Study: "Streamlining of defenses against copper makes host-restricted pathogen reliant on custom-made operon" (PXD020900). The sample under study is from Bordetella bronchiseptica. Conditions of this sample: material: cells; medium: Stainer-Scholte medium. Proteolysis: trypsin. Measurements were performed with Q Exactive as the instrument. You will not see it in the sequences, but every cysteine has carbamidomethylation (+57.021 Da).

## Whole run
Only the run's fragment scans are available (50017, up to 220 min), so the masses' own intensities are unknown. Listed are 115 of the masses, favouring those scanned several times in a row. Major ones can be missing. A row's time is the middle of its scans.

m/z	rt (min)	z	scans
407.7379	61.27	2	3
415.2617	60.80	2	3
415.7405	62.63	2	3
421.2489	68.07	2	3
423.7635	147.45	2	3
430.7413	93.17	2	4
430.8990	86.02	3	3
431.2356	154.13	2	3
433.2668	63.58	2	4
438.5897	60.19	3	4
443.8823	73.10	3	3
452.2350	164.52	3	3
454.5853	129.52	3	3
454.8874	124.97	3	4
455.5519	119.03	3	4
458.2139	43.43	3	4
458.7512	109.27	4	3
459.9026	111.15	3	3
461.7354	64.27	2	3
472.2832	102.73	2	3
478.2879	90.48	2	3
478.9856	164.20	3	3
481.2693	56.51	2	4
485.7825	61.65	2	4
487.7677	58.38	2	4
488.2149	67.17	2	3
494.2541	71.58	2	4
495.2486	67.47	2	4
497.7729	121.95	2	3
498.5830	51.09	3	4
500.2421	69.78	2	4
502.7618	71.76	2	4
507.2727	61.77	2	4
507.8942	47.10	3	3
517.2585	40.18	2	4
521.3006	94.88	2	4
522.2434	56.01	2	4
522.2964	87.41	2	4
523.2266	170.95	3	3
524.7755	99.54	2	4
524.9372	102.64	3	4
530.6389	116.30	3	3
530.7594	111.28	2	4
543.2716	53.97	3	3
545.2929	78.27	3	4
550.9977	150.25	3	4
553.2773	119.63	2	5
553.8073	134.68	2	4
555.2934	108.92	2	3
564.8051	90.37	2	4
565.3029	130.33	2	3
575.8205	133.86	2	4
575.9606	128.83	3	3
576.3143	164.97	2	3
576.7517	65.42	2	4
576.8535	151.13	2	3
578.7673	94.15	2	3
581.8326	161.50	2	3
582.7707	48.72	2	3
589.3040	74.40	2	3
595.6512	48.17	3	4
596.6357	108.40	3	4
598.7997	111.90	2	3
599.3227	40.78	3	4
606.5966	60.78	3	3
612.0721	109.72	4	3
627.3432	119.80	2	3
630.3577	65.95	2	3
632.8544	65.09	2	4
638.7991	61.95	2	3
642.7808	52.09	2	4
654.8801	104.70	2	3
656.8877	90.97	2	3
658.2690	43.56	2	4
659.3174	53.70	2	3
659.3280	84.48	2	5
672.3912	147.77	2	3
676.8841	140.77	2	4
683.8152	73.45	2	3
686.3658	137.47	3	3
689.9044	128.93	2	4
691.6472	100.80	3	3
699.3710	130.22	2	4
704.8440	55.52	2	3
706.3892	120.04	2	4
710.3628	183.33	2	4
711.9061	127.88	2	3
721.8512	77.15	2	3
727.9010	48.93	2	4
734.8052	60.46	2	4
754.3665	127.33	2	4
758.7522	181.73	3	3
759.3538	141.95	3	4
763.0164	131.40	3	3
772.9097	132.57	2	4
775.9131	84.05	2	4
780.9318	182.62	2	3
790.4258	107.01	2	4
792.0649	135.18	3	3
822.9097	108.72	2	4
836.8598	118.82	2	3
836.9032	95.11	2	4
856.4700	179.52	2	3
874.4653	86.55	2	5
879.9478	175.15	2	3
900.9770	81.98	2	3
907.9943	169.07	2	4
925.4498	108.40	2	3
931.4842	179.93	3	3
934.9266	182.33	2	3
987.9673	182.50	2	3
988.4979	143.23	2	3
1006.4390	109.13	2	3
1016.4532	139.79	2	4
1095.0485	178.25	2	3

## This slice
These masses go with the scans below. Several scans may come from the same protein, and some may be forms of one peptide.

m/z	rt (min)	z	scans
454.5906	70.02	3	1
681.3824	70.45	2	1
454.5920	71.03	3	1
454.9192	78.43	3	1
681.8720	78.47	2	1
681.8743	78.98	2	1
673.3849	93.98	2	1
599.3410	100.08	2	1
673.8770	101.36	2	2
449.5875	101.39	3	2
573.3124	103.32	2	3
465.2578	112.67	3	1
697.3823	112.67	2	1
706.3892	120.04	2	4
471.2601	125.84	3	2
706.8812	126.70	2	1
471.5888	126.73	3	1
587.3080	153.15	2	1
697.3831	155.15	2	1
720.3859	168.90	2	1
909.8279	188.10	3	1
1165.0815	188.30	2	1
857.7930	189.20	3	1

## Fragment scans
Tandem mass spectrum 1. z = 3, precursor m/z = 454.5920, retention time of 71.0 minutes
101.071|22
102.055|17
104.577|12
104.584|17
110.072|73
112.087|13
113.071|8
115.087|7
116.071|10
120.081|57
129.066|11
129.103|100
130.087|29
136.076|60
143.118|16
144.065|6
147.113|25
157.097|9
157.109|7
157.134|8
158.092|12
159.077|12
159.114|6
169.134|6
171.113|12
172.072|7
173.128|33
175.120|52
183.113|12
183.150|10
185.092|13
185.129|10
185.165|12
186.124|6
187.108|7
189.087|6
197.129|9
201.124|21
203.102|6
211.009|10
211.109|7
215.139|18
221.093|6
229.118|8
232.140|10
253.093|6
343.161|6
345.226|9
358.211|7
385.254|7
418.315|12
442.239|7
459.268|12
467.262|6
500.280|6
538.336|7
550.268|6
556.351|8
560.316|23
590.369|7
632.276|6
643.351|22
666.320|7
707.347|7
Assignment: VKGGLTVM(ox)TNGIR
Estimated probability: 0.90
Source protein: 30S ribosomal protein S1 (rpsA, A0ABR4RBB5)
Marked peaks: 112.087 [imm(R-NH3)], 157.109 [y_1-H2O], 158.092 [y_1-NH3], 175.120 [y_1], 345.226 [y_3], 442.239 [y_4-NH3], 459.268 [y_4], 538.336 [b_6-H2O], 556.351 [b_6], 560.316 [y_5], 643.351 [y_6-CH4SO], 707.347 [y_6]

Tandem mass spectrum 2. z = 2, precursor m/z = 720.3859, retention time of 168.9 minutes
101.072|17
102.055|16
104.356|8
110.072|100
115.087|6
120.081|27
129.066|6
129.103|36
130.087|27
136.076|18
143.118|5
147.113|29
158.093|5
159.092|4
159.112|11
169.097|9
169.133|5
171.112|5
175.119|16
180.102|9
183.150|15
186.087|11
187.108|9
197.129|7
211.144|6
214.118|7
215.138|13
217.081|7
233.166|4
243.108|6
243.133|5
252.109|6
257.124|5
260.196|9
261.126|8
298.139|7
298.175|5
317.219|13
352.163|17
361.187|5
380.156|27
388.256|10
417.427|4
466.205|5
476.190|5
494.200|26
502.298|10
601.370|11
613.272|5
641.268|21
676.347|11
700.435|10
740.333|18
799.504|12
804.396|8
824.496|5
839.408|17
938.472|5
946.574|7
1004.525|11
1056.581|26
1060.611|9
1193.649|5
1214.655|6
Assignment: (fo)-VDHNFVVVNAGLK
Estimated probability: 0.85
Source protein: 30S ribosomal protein S1 (rpsA, A0ABR4RBB5)
Marked peaks: 101.072 [internal-AG-CO], 110.072 [imm(H)], 120.081 [imm(F)], 129.066 [internal-AG], 129.103 [y_1-H2O], 130.087 [y_1-NH3], 143.118 [internal-GL-CO], 147.113 [y_1], 158.093 [internal-NA-CO], 171.112 [internal-GL], 186.087 [internal-NA], 214.118 [internal-VN], 243.108 [internal-NAG], 252.109 [internal-HN], 260.196 [y_2], 317.219 [y_3], 352.163 [a_3], 361.187 [internal-NFV], 380.156 [b_3], 388.256 [y_4], 466.205 [a_4], 476.190 [b_4-H2O], 494.200 [b_4], 502.298 [y_5], 601.370 [y_6], 613.272 [a_5], 641.268 [b_5], 700.435 [y_7], 740.333 [b_6], 799.504 [y_8], 839.408 [b_7], 938.472 [b_8], 946.574 [y_9], 1060.611 [y_10]

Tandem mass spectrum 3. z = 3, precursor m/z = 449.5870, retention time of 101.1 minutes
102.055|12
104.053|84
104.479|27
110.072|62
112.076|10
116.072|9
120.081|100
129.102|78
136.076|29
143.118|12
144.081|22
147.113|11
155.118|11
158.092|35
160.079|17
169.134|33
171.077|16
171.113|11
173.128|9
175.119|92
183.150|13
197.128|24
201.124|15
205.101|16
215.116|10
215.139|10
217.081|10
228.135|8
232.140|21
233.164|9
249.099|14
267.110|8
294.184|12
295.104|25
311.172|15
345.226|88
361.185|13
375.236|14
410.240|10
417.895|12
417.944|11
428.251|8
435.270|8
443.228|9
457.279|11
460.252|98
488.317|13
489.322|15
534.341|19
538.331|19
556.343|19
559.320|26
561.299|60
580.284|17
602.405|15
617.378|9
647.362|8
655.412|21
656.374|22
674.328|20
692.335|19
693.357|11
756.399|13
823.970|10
Relative to scan 1, the neutral mass is about 15.02 Da lighter. Shared peaks include scan 1's b_6, y_1 and y_3. Shifted by that mass: scan 1's y_6 to 692.335.
Assignment: VKGGLTVMTN(deam)GIR
Estimated probability: 0.98
Source protein: 30S ribosomal protein S1 (rpsA, A0ABR4RBB5)
Marked peaks: 104.053 [imm(M)], 158.092 [y_1-NH3], 175.119 [y_1], 228.135 [internal-GGL], 345.226 [y_3], 443.228 [y_4-NH3], 460.252 [y_4], 538.331 [b_6-H2O], 556.343 [b_6], 561.299 [y_5], 655.412 [b_7], 674.328 [y_6-H2O], 692.335 [y_6]

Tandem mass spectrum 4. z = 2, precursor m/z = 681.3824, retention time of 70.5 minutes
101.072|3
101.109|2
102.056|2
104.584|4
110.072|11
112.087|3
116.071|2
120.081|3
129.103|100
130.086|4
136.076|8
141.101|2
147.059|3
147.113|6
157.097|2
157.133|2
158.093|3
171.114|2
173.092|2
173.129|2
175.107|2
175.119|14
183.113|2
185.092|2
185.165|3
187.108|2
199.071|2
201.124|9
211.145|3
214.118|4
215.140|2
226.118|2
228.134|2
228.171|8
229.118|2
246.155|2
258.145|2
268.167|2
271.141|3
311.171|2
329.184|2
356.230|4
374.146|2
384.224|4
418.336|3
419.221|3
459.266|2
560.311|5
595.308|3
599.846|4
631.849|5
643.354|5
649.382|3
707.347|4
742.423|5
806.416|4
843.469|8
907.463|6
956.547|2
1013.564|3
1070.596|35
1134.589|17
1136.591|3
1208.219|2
The same neutral mass as scan 1, in a different charge state. The peaks in common include scan 1's y_1, y_4, y_5 and y_6.
Assignment: VKGGLTVM(ox)TNGIR
Estimated probability: 0.99
Source protein: 30S ribosomal protein S1 (rpsA, A0ABR4RBB5)
Marked peaks: 112.087 [imm(R-NH3)], 158.093 [y_1-NH3], 175.119 [y_1], 211.145 [b_2-NH3], 228.171 [b_2], 268.167 [b_3-NH3], 459.266 [y_4], 560.311 [y_5], 599.846 [y_12-CH4SO 2+], 631.849 [y_12 2+], 643.354 [y_6-CH4SO], 649.382 [parent-CH4SO 2+], 707.347 [y_6], 742.423 [y_7-CH4SO], 806.416 [y_7], 843.469 [y_8-CH4SO], 907.463 [y_8], 956.547 [y_9-CH4SO], 1013.564 [y_10-CH4SO], 1070.596 [y_11-CH4SO], 1134.589 [y_11]

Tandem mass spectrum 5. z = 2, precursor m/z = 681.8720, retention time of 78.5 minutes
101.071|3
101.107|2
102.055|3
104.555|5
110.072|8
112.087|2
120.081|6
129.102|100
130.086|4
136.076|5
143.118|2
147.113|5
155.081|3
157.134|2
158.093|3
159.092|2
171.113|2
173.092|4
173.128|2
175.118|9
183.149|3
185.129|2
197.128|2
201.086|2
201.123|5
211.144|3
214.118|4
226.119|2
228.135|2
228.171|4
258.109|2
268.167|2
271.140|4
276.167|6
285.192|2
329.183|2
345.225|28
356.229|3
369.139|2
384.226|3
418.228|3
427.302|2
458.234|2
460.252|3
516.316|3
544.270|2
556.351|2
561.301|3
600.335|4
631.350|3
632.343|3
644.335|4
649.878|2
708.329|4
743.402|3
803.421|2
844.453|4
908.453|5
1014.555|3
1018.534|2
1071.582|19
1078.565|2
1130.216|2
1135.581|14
Against scan 1, the neutral mass is about 0.98 Da heavier. The peaks in common include scan 1's b_6, y_1 and y_3. Shifted by that mass: scan 1's y_4 to 460.252, y_5 to 561.301, y_6 to 708.329.
Assignment: VKGGLTVM(ox)TN(deam)GIR
Estimated probability: 0.99
Source protein: 30S ribosomal protein S1 (rpsA, A0ABR4RBB5)
Marked peaks: 101.107 [imm(K)], 112.087 [imm(R-NH3)], 158.093 [y_1-NH3], 175.118 [y_1], 211.144 [b_2-NH3], 228.135 [internal-GGL], 228.171 [b_2], 268.167 [b_3-NH3], 285.192 [b_3], 329.183 [internal-GGLT], 345.225 [y_3], 356.229 [internal-KGGL], 460.252 [y_4], 544.270 [y_5-NH3], 556.351 [b_6], 561.301 [y_5], 632.343 [y_12 2+], 644.335 [y_6-CH4SO], 649.878 [parent-CH4SO 2+], 708.329 [y_6], 743.402 [y_7-CH4SO], 844.453 [y_8-CH4SO], 908.453 [y_8], 1014.555 [y_10-CH4SO], 1018.534 [b_10], 1071.582 [y_11-CH4SO], 1078.565 [y_10], 1135.581 [y_11]

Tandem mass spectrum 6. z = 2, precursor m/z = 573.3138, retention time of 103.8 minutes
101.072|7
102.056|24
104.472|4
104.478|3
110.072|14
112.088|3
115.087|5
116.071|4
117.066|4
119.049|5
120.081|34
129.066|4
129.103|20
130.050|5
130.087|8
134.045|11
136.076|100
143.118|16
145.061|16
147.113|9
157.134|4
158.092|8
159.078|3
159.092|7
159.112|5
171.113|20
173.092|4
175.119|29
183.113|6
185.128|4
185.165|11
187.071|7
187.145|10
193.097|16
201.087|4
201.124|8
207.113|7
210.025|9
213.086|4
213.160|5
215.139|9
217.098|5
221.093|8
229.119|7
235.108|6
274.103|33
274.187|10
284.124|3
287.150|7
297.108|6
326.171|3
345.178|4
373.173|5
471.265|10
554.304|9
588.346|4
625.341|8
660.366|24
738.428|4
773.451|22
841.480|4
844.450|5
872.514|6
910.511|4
Assignment: SGEVISAEVVR
Estimated probability: 0.99
Source protein: 30S ribosomal protein S1 (rpsA, A0ABR4RBB5)
Marked peaks: 102.056 [imm(E)], 112.088 [imm(R-NH3)], 117.066 [a_2], 145.061 [b_2], 158.092 [y_1-NH3], 175.119 [y_1], 274.103 [b_3], 274.187 [y_2], 345.178 [a_4], 373.173 [b_4], 660.366 [y_6], 773.451 [y_7], 872.514 [y_8]

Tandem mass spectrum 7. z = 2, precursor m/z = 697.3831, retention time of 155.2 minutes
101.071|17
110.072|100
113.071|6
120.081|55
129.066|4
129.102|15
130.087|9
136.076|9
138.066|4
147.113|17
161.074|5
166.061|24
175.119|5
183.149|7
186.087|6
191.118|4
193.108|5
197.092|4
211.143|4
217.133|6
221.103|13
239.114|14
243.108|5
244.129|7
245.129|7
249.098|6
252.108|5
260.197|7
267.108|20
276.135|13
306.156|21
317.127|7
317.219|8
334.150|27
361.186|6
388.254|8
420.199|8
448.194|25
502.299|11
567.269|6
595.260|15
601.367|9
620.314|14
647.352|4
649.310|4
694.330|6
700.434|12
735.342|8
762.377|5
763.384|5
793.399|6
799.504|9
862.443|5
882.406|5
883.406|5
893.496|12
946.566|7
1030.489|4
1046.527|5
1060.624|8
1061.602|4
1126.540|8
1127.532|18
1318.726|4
Relative to scan 2, this peptide measures about 46.01 Da lighter. The peaks in common include scan 2's y_3, y_4, y_5, y_6, y_7, y_8, y_9 and y_10. Moved by the same mass: that scan's b_3 to 334.150, b_4 to 448.194, b_5 to 595.260, b_6 to 694.330, b_7 to 793.399.
Assignment: VD(-h2o)HNFVVVNAGLK
Estimated probability: 0.85
Source protein: 30S ribosomal protein S1 (rpsA, A0ABR4RBB5)
Marked peaks: 101.071 [internal-AG-CO], 110.072 [imm(H)], 120.081 [imm(F)], 129.066 [internal-AG], 129.102 [y_1-H2O], 130.087 [y_1-NH3], 147.113 [y_1], 186.087 [internal-NA], 197.092 [b_2], 243.108 [internal-NAG], 252.108 [internal-HN], 260.197 [y_2], 306.156 [a_3], 317.219 [y_3], 334.150 [b_3], 361.186 [internal-NFV], 388.254 [y_4], 420.199 [a_4], 448.194 [b_4], 502.299 [y_5], 567.269 [a_5], 595.260 [b_5], 601.367 [y_6], 694.330 [b_6], 700.434 [y_7], 793.399 [b_7], 799.504 [y_8], 946.566 [y_9], 1060.624 [y_10]

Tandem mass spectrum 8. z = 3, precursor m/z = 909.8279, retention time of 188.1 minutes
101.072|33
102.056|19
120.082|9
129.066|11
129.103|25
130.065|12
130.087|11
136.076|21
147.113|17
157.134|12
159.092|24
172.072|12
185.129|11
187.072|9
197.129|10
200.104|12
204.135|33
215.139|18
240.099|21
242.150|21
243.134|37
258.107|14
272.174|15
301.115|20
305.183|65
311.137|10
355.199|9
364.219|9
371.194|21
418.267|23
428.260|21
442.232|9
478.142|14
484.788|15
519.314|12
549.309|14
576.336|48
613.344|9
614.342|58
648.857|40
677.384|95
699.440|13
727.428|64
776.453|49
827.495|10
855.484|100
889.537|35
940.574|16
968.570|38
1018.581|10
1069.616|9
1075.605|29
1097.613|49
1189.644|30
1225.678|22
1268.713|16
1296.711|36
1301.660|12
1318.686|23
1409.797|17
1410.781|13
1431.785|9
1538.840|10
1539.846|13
Assignment: RLSAWLQLEQALENGELVTGTITGK
Estimated probability: 0.99
Source protein: 30S ribosomal protein S1 (rpsA, A0ABR4RBB5)
Marked peaks: 101.072 [imm(Q)], 102.056 [imm(E)], 129.103 [y_1-H2O], 130.087 [y_1-NH3], 147.113 [y_1], 157.134 [internal-AL-CO], 159.092 [imm(W)], 172.072 [internal-NG], 185.129 [internal-AL], 187.072 [internal-GE], 197.129 [internal-TI-H2O], 200.104 [internal-QA], 204.135 [y_2], 215.139 [internal-TI], 240.099 [internal-EQ-H2O], 242.150 [internal-LQ], 243.134 [internal-LE], 258.107 [internal-EQ], 301.115 [internal-ENG], 305.183 [y_3], 364.219 [b_6 2+], 371.194 [internal-QLE], 418.267 [y_4], 428.260 [b_4], 442.232 [internal-LEQA], 484.788 [b_8 2+], 519.314 [y_5], 549.309 [b_9 2+], 576.336 [y_6], 613.344 [b_10 2+], 614.342 [b_5], 648.857 [b_11 2+], 677.384 [y_7], 727.428 [b_6], 776.453 [y_8], 827.495 [a_7], 855.484 [b_7], 889.537 [y_9], 940.574 [a_8], 968.570 [b_8], 1018.581 [y_10], 1069.616 [a_9], 1075.605 [y_11], 1097.613 [b_9], 1189.644 [y_12], 1225.678 [b_10], 1268.713 [a_11], 1296.711 [b_11], 1301.660 [y_13-NH3], 1318.686 [y_13], 1409.797 [b_12], 1431.785 [y_14], 1538.840 [b_13], 1539.846 [b_13 iso1]

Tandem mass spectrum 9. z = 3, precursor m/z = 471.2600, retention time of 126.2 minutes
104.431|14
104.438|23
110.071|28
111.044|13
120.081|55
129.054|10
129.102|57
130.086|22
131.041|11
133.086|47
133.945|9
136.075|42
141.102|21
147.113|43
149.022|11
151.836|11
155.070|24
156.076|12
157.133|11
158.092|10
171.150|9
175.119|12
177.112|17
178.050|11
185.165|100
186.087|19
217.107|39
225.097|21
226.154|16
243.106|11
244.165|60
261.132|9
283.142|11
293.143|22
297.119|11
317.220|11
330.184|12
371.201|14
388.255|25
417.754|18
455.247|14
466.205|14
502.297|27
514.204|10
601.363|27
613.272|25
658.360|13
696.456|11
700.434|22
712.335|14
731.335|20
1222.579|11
Against scan 7, the neutral mass is about 18.01 Da heavier. The peaks in common include that scan's y_1, y_3, y_4, y_5, y_6 and y_7. Moved by the same mass: scan 7's b_4 to 466.205, b_5 to 613.272, b_6 to 712.335.
Assignment: VDHNFVVVNAGLK
Estimated probability: 0.99
Source protein: 30S ribosomal protein S1 (rpsA, A0ABR4RBB5)
Marked peaks: 110.071 [imm(H)], 120.081 [imm(F)], 129.102 [y_1-H2O], 130.086 [y_1-NH3], 147.113 [y_1], 317.220 [y_3], 388.255 [y_4], 466.205 [b_4], 502.297 [y_5], 514.204 [internal-DHNF], 601.363 [y_6], 613.272 [b_5], 700.434 [y_7], 712.335 [b_6]

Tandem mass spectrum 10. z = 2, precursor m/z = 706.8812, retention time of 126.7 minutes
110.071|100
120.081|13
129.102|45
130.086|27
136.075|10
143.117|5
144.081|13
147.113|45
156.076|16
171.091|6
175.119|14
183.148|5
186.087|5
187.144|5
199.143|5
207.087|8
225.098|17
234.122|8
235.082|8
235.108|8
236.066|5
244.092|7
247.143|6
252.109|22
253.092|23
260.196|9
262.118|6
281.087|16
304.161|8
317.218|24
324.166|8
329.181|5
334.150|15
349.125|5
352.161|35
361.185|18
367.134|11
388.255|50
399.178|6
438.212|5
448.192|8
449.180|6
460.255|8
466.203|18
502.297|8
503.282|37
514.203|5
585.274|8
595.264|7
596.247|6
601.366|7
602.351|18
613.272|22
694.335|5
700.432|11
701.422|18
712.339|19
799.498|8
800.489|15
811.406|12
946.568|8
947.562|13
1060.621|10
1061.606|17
Relative to scan 9, this peptide measures about 0.99 Da heavier. Recurring here: that scan's b_4, b_5, b_6, y_1, y_3 and y_4. Moved by the same mass: scan 9's y_5 to 503.282, y_6 to 602.351, y_7 to 701.422.
Assignment: VDHNFVVVN(deam)AGLK
Estimated probability: 0.98
Source protein: 30S ribosomal protein S1 (rpsA, A0ABR4RBB5)
Marked peaks: 110.071 [imm(H)], 120.081 [imm(F)], 129.102 [y_1-H2O], 130.086 [y_1-NH3], 147.113 [y_1], 199.143 [internal-VV], 225.098 [internal-DH-CO], 234.122 [internal-NF-CO], 244.092 [internal-N(deam)AG], 247.143 [internal-FV], 252.109 [internal-HN], 253.092 [internal-DH], 260.196 [y_2], 262.118 [internal-NF], 317.218 [y_3], 324.166 [a_3], 334.150 [b_3-H2O], 352.161 [b_3], 361.185 [internal-NFV], 367.134 [internal-DHN], 388.255 [y_4], 399.178 [internal-HNF], 438.212 [a_4], 448.192 [b_4-H2O], 449.180 [b_4-NH3], 460.255 [internal-NFVV], 466.203 [b_4], 503.282 [y_5], 514.203 [internal-DHNF], 585.274 [a_5], 595.264 [b_5-H2O], 596.247 [b_5-NH3], 602.351 [y_6], 613.272 [b_5], 694.335 [b_6-H2O], 701.422 [y_7], 712.339 [b_6], 800.489 [y_8], 811.406 [b_7], 947.562 [y_9], 1061.606 [y_10]

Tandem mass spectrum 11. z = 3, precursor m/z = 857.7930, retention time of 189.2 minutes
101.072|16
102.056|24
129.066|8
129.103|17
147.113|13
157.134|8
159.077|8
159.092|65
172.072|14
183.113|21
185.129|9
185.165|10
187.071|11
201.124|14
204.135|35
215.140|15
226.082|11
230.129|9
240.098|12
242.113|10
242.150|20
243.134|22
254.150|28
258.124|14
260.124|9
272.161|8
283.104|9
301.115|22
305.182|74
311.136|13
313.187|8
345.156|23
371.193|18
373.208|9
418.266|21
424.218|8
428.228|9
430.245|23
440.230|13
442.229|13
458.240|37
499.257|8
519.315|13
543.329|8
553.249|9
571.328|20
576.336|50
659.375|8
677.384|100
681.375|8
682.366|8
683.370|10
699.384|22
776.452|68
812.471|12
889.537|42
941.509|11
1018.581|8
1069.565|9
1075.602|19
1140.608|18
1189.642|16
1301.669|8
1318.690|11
Against scan 8, the neutral mass is about 156.10 Da lighter. The peaks in common include scan 8's y_6, y_7, y_8, y_9, y_10, y_11, y_12 and y_13. Moved by the same mass: that scan's b_4 to 272.161 (b_3 here), b_5 to 458.240 (b_4 here), b_6 to 571.328 (b_5 here), b_7 to 699.384 (b_6 here), b_8 to 812.471 (b_7 here).
Assignment: LSAWLQLEQALENGELVTGTITGK
Estimated probability: 0.99
Source protein: 30S ribosomal protein S1 (rpsA, A0ABR4RBB5)
Marked peaks: 101.072 [imm(Q)], 102.056 [imm(E)], 129.103 [y_1-H2O], 147.113 [y_1], 157.134 [internal-AL-CO], 159.077 [internal-SA], 159.092 [imm(W)], 172.072 [internal-NG], 183.113 [b_2-H2O], 185.129 [internal-AL], 187.071 [internal-GE], 201.124 [b_2], 204.135 [y_2], 215.140 [internal-TI], 230.129 [internal-AW-CO], 242.113 [internal-TGT-H2O], 242.150 [internal-LQ], 243.134 [internal-LE], 254.150 [b_3-H2O], 258.124 [internal-AW], 260.124 [internal-TGT], 272.161 [b_3], 283.104 [internal-ENG-H2O], 301.115 [internal-ENG], 305.182 [y_3], 313.187 [internal-QAL], 345.156 [internal-SAW], 371.193 [internal-QLE], 373.208 [internal-TGTI], 418.266 [y_4], 428.228 [internal-WLQ], 430.245 [a_4], 440.230 [b_4-H2O], 442.229 [internal-LEQA], 458.240 [b_4], 519.315 [y_5], 543.329 [a_5], 571.328 [b_5], 576.336 [y_6], 659.375 [y_7-H2O], 677.384 [y_7], 681.375 [b_6-H2O], 699.384 [b_6], 776.452 [y_8], 812.471 [b_7], 889.537 [y_9], 941.509 [b_8], 1018.581 [y_10], 1069.565 [b_9], 1075.602 [y_11], 1140.608 [b_10], 1189.642 [y_12], 1301.669 [y_13-NH3], 1318.690 [y_13]

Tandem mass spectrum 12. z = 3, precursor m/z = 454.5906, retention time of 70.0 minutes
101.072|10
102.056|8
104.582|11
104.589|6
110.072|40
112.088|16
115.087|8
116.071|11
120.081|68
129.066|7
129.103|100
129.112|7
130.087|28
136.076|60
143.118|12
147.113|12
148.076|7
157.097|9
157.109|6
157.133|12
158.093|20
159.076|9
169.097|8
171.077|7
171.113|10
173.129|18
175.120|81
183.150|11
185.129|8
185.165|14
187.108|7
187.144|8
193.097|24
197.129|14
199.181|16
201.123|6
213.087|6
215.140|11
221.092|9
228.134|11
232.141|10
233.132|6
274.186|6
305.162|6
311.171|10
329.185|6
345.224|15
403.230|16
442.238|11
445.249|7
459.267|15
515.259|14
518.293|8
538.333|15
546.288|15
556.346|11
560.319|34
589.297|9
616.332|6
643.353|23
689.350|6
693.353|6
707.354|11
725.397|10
The same neutral mass as scan 4, in a different charge state and at about the same time. Shared peaks include scan 4's y_1, y_4, y_5 and y_6.
Assignment: VKGGLTVM(ox)TNGIR
Estimated probability: 0.99
Source protein: 30S ribosomal protein S1 (rpsA, A0ABR4RBB5)
Marked peaks: 112.088 [imm(R-NH3)], 129.112 [imm(R)], 157.109 [y_1-H2O], 158.093 [y_1-NH3], 175.120 [y_1], 228.134 [internal-GGL], 329.185 [internal-GGLT], 345.224 [y_3], 442.238 [y_4-NH3], 459.267 [y_4], 538.333 [b_6-H2O], 556.346 [b_6], 560.319 [y_5], 643.353 [y_6-CH4SO], 689.350 [y_6-H2O], 707.354 [y_6]

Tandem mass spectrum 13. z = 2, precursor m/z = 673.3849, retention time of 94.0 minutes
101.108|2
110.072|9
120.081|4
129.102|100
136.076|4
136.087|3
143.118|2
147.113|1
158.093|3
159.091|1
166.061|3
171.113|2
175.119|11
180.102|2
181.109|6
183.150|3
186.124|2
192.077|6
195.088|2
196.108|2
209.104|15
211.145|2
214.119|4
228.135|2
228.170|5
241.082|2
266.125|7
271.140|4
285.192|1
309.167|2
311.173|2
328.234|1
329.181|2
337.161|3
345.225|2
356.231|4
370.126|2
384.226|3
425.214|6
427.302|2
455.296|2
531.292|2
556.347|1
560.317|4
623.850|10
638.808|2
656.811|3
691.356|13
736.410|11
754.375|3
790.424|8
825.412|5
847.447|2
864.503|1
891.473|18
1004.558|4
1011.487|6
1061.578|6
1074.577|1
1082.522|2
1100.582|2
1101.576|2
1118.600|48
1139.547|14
Against scan 3, the neutral mass is about 0.98 Da lighter. Shared peaks include that scan's b_6, y_1 and y_3. Moved by the same mass: that scan's y_5 to 560.317, y_6 to 691.356.
Assignment: VKGGLTVMTNGIR
Estimated probability: 0.99
Source protein: 30S ribosomal protein S1 (rpsA, A0ABR4RBB5)
Marked peaks: 101.108 [imm(K)], 158.093 [y_1-NH3], 175.119 [y_1], 211.145 [b_2-NH3], 228.135 [internal-GGL], 228.170 [b_2], 285.192 [b_3], 329.181 [internal-GGLT], 345.225 [y_3], 356.231 [internal-KGGL], 427.302 [a_5], 455.296 [b_5], 531.292 [y_10 2+], 556.347 [b_6], 560.317 [y_5], 623.850 [y_12 2+], 691.356 [y_6], 790.424 [y_7], 891.473 [y_8], 1004.558 [y_9], 1061.578 [y_10], 1100.582 [y_11-H2O], 1101.576 [y_11-NH3], 1118.600 [y_11]
Another precursor seems to contribute: AHGAWATIDYSR [z=2] - 209.104 [b_2], 266.125 [b_3], 337.161 [b_4], 425.214 [y_3], 754.375 [y_6], 825.412 [y_7], 1011.487 [y_8], 1082.522 [y_9], 1139.547 [y_10]

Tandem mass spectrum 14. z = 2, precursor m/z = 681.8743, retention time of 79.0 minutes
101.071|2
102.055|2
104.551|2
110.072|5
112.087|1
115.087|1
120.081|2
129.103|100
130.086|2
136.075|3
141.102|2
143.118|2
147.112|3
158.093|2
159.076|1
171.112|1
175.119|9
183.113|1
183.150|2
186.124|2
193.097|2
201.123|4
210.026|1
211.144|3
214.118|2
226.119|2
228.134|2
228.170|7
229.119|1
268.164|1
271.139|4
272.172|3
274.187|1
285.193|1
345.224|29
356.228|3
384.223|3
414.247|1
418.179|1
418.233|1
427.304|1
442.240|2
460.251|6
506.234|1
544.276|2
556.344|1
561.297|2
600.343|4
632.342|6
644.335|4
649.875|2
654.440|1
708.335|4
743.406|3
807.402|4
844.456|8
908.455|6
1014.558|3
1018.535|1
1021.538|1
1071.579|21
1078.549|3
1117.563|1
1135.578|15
Same precursor as scan 5. Recurring here: that scan's y_3, y_4, y_5, y_6, y_8, y_10, y_11 and y_12 2+.
Assignment: VKGGLTVM(ox)TN(deam)GIR
Estimated probability: 0.99
Source protein: 30S ribosomal protein S1 (rpsA, A0ABR4RBB5)
Marked peaks: 112.087 [imm(R-NH3)], 158.093 [y_1-NH3], 175.119 [y_1], 211.144 [b_2-NH3], 228.134 [internal-GGL], 228.170 [b_2], 268.164 [b_3-NH3], 285.193 [b_3], 345.224 [y_3], 356.228 [internal-KGGL], 442.240 [y_4-H2O], 460.251 [y_4], 544.276 [y_5-NH3], 556.344 [b_6], 561.297 [y_5], 600.343 [y_12-CH4SO 2+], 632.342 [y_12 2+], 644.335 [y_6-CH4SO], 649.875 [parent-CH4SO 2+], 708.335 [y_6], 743.406 [y_7-CH4SO], 807.402 [y_7], 844.456 [y_8-CH4SO], 908.455 [y_8], 1014.558 [y_10-CH4SO], 1018.535 [b_10], 1021.538 [y_9], 1071.579 [y_11-CH4SO], 1078.549 [y_10], 1117.563 [y_11-H2O], 1135.578 [y_11]

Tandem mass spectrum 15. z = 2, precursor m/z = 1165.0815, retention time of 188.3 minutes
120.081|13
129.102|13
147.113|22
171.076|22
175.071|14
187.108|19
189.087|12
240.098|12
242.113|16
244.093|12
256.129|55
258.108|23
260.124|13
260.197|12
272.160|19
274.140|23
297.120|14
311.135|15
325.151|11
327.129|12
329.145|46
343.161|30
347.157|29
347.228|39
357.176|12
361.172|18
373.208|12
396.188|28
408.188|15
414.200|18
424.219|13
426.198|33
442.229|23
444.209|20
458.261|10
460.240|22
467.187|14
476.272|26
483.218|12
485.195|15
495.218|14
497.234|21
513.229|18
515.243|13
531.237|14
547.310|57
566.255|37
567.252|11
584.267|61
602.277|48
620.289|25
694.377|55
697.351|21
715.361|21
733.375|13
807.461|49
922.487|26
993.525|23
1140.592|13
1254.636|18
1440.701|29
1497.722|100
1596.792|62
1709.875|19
Assignment: SSVSTSAIVGGENFADLFAESLK
Estimated probability: 0.99
Source protein: 30S ribosomal protein S1 (rpsA, A0ABR4RBB5)
Marked peaks: 120.081 [imm(F)], 129.102 [y_1-H2O], 147.113 [y_1], 171.076 [internal-ST-H2O], 175.071 [b_2], 187.108 [internal-SV], 189.087 [internal-ST], 242.113 [internal-TSA-H2O], 244.093 [internal-EN], 256.129 [b_3-H2O], 260.124 [internal-TSA], 260.197 [y_2], 272.160 [internal-SAI], 274.140 [b_3], 343.161 [b_4-H2O], 347.157 [internal-STSA], 347.228 [y_3], 361.172 [b_4], 373.208 [internal-TSAI], 444.209 [b_5-H2O], 458.261 [y_4-H2O], 476.272 [y_4], 531.237 [b_6-H2O], 547.310 [y_5], 602.277 [b_7-H2O], 620.289 [b_7], 694.377 [y_6], 715.361 [b_8-H2O], 733.375 [b_8], 807.461 [y_7], 922.487 [y_8], 993.525 [y_9], 1140.592 [y_10], 1254.636 [y_11], 1440.701 [y_13], 1497.722 [y_14], 1596.792 [y_15], 1709.875 [y_16]

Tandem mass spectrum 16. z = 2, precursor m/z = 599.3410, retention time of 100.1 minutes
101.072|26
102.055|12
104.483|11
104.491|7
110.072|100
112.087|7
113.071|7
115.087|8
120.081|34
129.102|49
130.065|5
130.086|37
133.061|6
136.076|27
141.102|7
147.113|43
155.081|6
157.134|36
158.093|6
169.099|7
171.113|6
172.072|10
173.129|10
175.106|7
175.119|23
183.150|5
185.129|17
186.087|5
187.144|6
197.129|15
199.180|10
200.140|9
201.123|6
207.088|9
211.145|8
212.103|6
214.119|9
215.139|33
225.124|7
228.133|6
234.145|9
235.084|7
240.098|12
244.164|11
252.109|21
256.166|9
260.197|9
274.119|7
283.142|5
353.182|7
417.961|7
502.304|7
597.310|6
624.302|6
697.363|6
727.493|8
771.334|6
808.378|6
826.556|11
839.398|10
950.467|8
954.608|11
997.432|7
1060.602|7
Against scan 9, this peptide measures about 214.09 Da lighter. The peaks in common include that scan's y_1 and y_5. Shifted by that mass: scan 9's b_4 to 252.109 (b_2 here).
Assignment: HNFVVVNAGLK
Estimated probability: 0.99
Source protein: 30S ribosomal protein S1 (rpsA, A0ABR4RBB5)
Marked peaks: 110.072 [imm(H)], 120.081 [imm(F)], 129.102 [y_1-H2O], 130.086 [y_1-NH3], 147.113 [y_1], 235.084 [b_2-NH3], 252.109 [b_2], 260.197 [y_2], 502.304 [y_5], 597.310 [b_5], 1060.602 [y_10]

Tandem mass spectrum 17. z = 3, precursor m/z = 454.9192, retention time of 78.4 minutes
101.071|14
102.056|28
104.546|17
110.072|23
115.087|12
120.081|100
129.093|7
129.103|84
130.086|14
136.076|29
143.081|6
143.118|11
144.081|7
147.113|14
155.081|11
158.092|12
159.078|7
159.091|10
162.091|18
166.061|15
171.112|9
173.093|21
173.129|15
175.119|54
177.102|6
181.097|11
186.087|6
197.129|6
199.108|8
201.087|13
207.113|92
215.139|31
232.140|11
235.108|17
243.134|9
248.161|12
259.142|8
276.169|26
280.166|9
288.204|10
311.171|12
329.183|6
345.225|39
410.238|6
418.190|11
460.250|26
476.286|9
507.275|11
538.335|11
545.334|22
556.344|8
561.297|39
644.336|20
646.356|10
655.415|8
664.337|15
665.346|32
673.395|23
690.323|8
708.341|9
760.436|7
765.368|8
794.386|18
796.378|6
Same neutral mass as scan 14, in a different charge state. Shared peaks include scan 14's b_6, y_1, y_3, y_4, y_5 and y_6.
Assignment: VKGGLTVM(ox)TN(deam)GIR
Estimated probability: 0.98
Source protein: 30S ribosomal protein S1 (rpsA, A0ABR4RBB5)
Marked peaks: 158.092 [y_1-NH3], 175.119 [y_1], 288.204 [y_2], 345.225 [y_3], 460.250 [y_4], 538.335 [b_6-H2O], 556.344 [b_6], 561.297 [y_5], 644.336 [y_6-CH4SO], 655.415 [b_7], 690.323 [y_6-H2O], 708.341 [y_6]

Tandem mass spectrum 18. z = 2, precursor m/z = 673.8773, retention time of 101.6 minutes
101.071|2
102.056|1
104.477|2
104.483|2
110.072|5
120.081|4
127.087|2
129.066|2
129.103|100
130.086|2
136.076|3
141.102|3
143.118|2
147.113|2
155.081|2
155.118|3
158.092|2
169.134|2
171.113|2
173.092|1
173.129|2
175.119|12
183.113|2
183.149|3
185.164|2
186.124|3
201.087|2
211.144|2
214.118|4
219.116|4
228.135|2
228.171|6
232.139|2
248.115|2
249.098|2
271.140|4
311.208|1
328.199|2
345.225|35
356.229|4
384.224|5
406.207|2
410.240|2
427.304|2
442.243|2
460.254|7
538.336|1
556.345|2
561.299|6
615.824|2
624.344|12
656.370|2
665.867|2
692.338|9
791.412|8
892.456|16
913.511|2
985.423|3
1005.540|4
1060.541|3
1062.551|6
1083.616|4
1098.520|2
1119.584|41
Same neutral mass as scan 3, in a different charge state and at about the same time. Shared peaks include that scan's b_6, y_1, y_3, y_4, y_5 and y_6.
Assignment: VKGGLTVMTN(deam)GIR
Estimated probability: 0.99
Source protein: 30S ribosomal protein S1 (rpsA, A0ABR4RBB5)
Marked peaks: 143.118 [internal-GL-CO], 158.092 [y_1-NH3], 171.113 [internal-GL], 175.119 [y_1], 186.124 [internal-KG], 211.144 [b_2-NH3], 228.135 [internal-GGL], 228.171 [b_2], 328.199 [y_3-NH3], 345.225 [y_3], 356.229 [internal-KGGL], 442.243 [y_4-H2O], 460.254 [y_4], 538.336 [b_6-H2O], 556.345 [b_6], 561.299 [y_5], 615.824 [y_12-NH3 2+], 624.344 [y_12 2+], 692.338 [y_6], 791.412 [y_7], 892.456 [y_8], 1005.540 [y_9], 1119.584 [y_11]

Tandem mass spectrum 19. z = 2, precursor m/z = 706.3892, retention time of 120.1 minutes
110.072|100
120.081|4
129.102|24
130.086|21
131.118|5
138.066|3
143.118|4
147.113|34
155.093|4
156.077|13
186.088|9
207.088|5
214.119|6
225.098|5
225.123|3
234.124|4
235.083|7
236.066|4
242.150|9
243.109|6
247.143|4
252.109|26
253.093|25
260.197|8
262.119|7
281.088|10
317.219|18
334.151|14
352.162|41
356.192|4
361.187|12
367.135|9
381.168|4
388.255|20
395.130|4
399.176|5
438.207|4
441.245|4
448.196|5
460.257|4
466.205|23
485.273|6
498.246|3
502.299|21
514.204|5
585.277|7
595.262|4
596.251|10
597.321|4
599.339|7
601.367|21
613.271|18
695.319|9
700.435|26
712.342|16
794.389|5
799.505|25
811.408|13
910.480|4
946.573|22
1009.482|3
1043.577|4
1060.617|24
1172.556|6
The same neutral mass as scan 9, at another charge, but 6 min earlier. Recurring here: scan 9's b_5, b_6, y_1, y_3, y_4, y_5, y_6 and y_7.
Assignment: VDHNFVVVNAGLK
Estimated probability: 0.99
Source protein: 30S ribosomal protein S1 (rpsA, A0ABR4RBB5)
Marked peaks: 110.072 [imm(H)], 120.081 [imm(F)], 129.102 [y_1-H2O], 130.086 [y_1-NH3], 147.113 [y_1], 186.088 [internal-NA], 214.119 [internal-VN], 225.098 [internal-DH-CO], 234.124 [internal-NF-CO], 242.150 [internal-AGL], 243.109 [internal-NAG], 247.143 [internal-FV], 252.109 [internal-HN], 253.093 [internal-DH], 260.197 [y_2], 262.119 [internal-NF], 317.219 [y_3], 334.151 [b_3-H2O], 352.162 [b_3], 356.192 [internal-NAGL], 361.187 [internal-NFV], 367.135 [internal-DHN], 388.255 [y_4], 399.176 [internal-HNF], 438.207 [a_4], 448.196 [b_4-H2O], 460.257 [internal-NFVV], 466.205 [b_4], 485.273 [y_5-NH3], 498.246 [internal-HNFV], 502.299 [y_5], 514.204 [internal-DHNF], 585.277 [a_5], 595.262 [b_5-H2O], 596.251 [b_5-NH3], 599.339 [y_11 2+], 601.367 [y_6], 613.271 [b_5], 695.319 [b_6-NH3], 700.435 [y_7], 712.342 [b_6], 794.389 [b_7-NH3], 799.505 [y_8], 811.408 [b_7], 910.480 [b_8], 946.573 [y_9], 1060.617 [y_10]

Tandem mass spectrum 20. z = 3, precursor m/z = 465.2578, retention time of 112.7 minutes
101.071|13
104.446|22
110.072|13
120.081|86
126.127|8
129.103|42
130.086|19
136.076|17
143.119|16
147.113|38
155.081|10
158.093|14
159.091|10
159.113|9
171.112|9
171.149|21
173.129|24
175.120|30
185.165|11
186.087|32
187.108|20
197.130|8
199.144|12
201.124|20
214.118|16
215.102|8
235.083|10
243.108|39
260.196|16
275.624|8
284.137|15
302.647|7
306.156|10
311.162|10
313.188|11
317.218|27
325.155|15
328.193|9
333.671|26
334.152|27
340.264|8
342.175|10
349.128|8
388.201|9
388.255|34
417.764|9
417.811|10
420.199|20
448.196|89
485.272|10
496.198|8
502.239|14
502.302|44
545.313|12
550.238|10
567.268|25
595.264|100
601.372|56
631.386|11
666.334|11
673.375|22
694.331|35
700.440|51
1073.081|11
Same neutral mass as scan 7, in a different charge state, but 42 min earlier. The peaks in common include that scan's b_6, y_1, y_2, y_3, y_4, y_5, y_6 and y_7.
Assignment: VD(-h2o)HNFVVVNAGLK
Estimated probability: 0.80
Source protein: 30S ribosomal protein S1 (rpsA, A0ABR4RBB5), if the peptide is right
Marked peaks: 110.072 [imm(H)], 120.081 [imm(F)], 129.103 [y_1-H2O], 130.086 [y_1-NH3], 143.119 [internal-GL-CO], 147.113 [y_1], 158.093 [internal-NA-CO], 159.113 [y_3 2+], 171.112 [internal-GL], 171.149 [internal-VV-CO], 186.087 [internal-NA], 199.144 [internal-VV], 214.118 [internal-VN], 235.083 [internal-D(-h2o)H], 243.108 [internal-NAG], 260.196 [y_2], 306.156 [a_3], 313.188 [internal-VVN], 317.218 [y_3], 334.152 [b_3], 342.175 [internal-VNAG], 349.128 [internal-D(-h2o)HN], 388.201 [b_7-H2O 2+], 388.255 [y_4], 420.199 [a_4], 448.196 [b_4], 485.272 [y_5-NH3], 496.198 [internal-D(-h2o)HNF], 502.302 [y_5], 567.268 [a_5], 595.264 [b_5], 601.372 [y_6], 666.334 [a_6], 694.331 [b_6], 700.440 [y_7]

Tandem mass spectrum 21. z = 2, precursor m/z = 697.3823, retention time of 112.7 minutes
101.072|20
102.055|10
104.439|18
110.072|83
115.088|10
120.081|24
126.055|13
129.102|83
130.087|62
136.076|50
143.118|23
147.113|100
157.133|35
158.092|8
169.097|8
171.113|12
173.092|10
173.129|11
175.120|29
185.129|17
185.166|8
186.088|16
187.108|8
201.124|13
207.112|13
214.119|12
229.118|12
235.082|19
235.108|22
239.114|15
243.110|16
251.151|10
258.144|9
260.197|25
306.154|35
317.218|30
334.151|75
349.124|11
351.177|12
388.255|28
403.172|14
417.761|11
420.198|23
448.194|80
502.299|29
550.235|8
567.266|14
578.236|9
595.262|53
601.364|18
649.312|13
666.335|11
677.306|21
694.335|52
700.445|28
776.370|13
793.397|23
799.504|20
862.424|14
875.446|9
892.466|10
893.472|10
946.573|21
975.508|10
Same precursor as scan 7, but 42 min earlier. Recurring here: scan 7's y_1, y_2, y_3, y_4, y_5, y_6, y_8 and y_9.
Assignment: VD(-h2o)HNFVVVNAGLK
Estimated probability: 0.85
Source protein: 30S ribosomal protein S1 (rpsA, A0ABR4RBB5)
Marked peaks: 110.072 [imm(H)], 120.081 [imm(F)], 129.102 [y_1-H2O], 130.087 [y_1-NH3], 143.118 [internal-GL-CO], 147.113 [y_1], 158.092 [internal-NA-CO], 169.097 [a_2], 171.113 [internal-GL], 186.088 [internal-NA], 214.119 [internal-VN], 235.082 [internal-D(-h2o)H], 243.110 [internal-NAG], 260.197 [y_2], 306.154 [a_3], 317.218 [y_3], 334.151 [b_3], 349.124 [internal-D(-h2o)HN], 388.255 [y_4], 420.198 [a_4], 448.194 [b_4], 502.299 [y_5], 567.266 [a_5], 578.236 [b_5-NH3], 595.262 [b_5], 601.364 [y_6], 666.335 [a_6], 677.306 [b_6-NH3], 694.335 [b_6], 776.370 [b_7-NH3], 793.397 [b_7], 799.504 [y_8], 875.446 [b_8-NH3], 892.466 [b_8], 893.472 [b_8 iso1], 946.573 [y_9]

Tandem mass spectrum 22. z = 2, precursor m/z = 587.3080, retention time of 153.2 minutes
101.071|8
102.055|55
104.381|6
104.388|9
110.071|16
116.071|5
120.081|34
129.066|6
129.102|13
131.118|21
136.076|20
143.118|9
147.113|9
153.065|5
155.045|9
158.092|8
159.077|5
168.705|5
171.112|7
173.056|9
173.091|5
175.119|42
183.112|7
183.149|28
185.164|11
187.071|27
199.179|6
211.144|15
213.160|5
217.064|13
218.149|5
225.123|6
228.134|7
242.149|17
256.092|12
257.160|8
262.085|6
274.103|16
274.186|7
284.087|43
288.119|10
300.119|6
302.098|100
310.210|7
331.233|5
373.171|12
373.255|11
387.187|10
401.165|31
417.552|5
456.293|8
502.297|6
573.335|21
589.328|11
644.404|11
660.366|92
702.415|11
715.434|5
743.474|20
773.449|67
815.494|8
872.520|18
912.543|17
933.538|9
Relative to scan 6, the neutral mass is about 27.99 Da heavier. The peaks in common include that scan's y_1, y_2, y_6, y_7 and y_8. Shifted by that mass: scan 6's b_2 to 173.056, b_3 to 302.098, b_4 to 401.165.
Assignment: (fo)-SGEVISAEVVR
Estimated probability: 0.85
Source protein: 30S ribosomal protein S1 (rpsA, A0ABR4RBB5)
Marked peaks: 102.055 [imm(E)], 155.045 [b_2-H2O], 158.092 [y_1-NH3], 159.077 [internal-SA], 173.056 [b_2], 175.119 [y_1], 185.164 [internal-VI-CO], 187.071 [internal-GE], 213.160 [internal-VI], 257.160 [y_2-NH3], 274.103 [a_3], 274.186 [y_2], 284.087 [b_3-H2O], 288.119 [internal-SAE], 302.098 [b_3], 373.171 [a_4], 373.255 [y_3], 387.187 [internal-SAEV], 401.165 [b_4], 502.297 [y_4], 573.335 [y_5], 660.366 [y_6], 773.449 [y_7], 872.520 [y_8]

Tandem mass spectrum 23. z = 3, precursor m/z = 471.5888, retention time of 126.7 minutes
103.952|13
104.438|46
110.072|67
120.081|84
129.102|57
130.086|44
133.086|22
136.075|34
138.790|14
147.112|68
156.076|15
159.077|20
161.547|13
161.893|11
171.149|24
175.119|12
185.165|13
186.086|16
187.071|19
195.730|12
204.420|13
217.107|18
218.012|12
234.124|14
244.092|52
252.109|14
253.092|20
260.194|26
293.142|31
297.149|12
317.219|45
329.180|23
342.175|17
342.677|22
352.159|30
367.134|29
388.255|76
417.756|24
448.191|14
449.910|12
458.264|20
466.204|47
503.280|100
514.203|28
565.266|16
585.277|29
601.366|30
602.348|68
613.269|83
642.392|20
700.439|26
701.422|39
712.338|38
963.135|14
Same neutral mass as scan 10, at another charge and at about the same time. Recurring here: scan 10's b_6, y_1, y_2, y_3, y_4, y_5, y_6 and y_7.
Assignment: VDHNFVVVN(deam)AGLK
Estimated probability: 0.99
Source protein: 30S ribosomal protein S1 (rpsA, A0ABR4RBB5)
Marked peaks: 110.072 [imm(H)], 120.081 [imm(F)], 129.102 [y_1-H2O], 130.086 [y_1-NH3], 147.112 [y_1], 159.077 [internal-N(deam)A-CO], 187.071 [internal-N(deam)A], 244.092 [internal-N(deam)AG], 252.109 [internal-HN], 253.092 [internal-DH], 260.194 [y_2], 317.219 [y_3], 352.159 [b_3], 367.134 [internal-DHN], 388.255 [y_4], 448.191 [b_4-H2O], 466.204 [b_4], 503.280 [y_5], 514.203 [internal-DHNF], 585.277 [a_5], 602.348 [y_6], 613.269 [b_5], 701.422 [y_7], 712.338 [b_6]

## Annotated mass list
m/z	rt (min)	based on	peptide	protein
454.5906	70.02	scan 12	VKGGLTVM(ox)TNGIR	rpsA
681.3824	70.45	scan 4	VKGGLTVM(ox)TNGIR	rpsA
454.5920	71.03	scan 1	VKGGLTVM(ox)TNGIR	rpsA
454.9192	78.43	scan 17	VKGGLTVM(ox)TN(deam)GIR	rpsA
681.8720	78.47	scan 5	VKGGLTVM(ox)TN(deam)GIR	rpsA
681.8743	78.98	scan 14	VKGGLTVM(ox)TN(deam)GIR	rpsA
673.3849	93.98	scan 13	VKGGLTVMTNGIR	rpsA
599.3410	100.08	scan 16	HNFVVVNAGLK	rpsA
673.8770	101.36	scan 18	VKGGLTVMTN(deam)GIR	rpsA
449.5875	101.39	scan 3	VKGGLTVMTN(deam)GIR	rpsA
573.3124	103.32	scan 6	SGEVISAEVVR	rpsA
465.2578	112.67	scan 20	VD(-h2o)HNFVVVNAGLK (uncertain)	rpsA, if the peptide is right
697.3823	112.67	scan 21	VD(-h2o)HNFVVVNAGLK	rpsA
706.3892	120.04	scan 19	VDHNFVVVNAGLK	rpsA
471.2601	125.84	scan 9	VDHNFVVVNAGLK	rpsA
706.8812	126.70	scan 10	VDHNFVVVN(deam)AGLK	rpsA
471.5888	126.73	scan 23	VDHNFVVVN(deam)AGLK	rpsA
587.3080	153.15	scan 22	(fo)-SGEVISAEVVR	rpsA
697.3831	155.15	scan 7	VD(-h2o)HNFVVVNAGLK	rpsA
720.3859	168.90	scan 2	(fo)-VDHNFVVVNAGLK	rpsA
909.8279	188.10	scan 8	RLSAWLQLEQALENGELVTGTITGK	rpsA
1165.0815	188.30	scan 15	SSVSTSAIVGGENFADLFAESLK	rpsA
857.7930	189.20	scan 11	LSAWLQLEQALENGELVTGTITGK	rpsA

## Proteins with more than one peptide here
- Scans 1, 2, 3, 4, 5, 6, 7, 8, 9, 10, 11, 12, 13, 14, 15, 16, 17, 18, 19, 21, 22 and 23: 7 peptides of 30S ribosomal protein S1 (rpsA, A0ABR4RBB5). These scans cover residues 2-24, 30-53 and 101-138 of its 571 residues. Scan 20 may belong here too.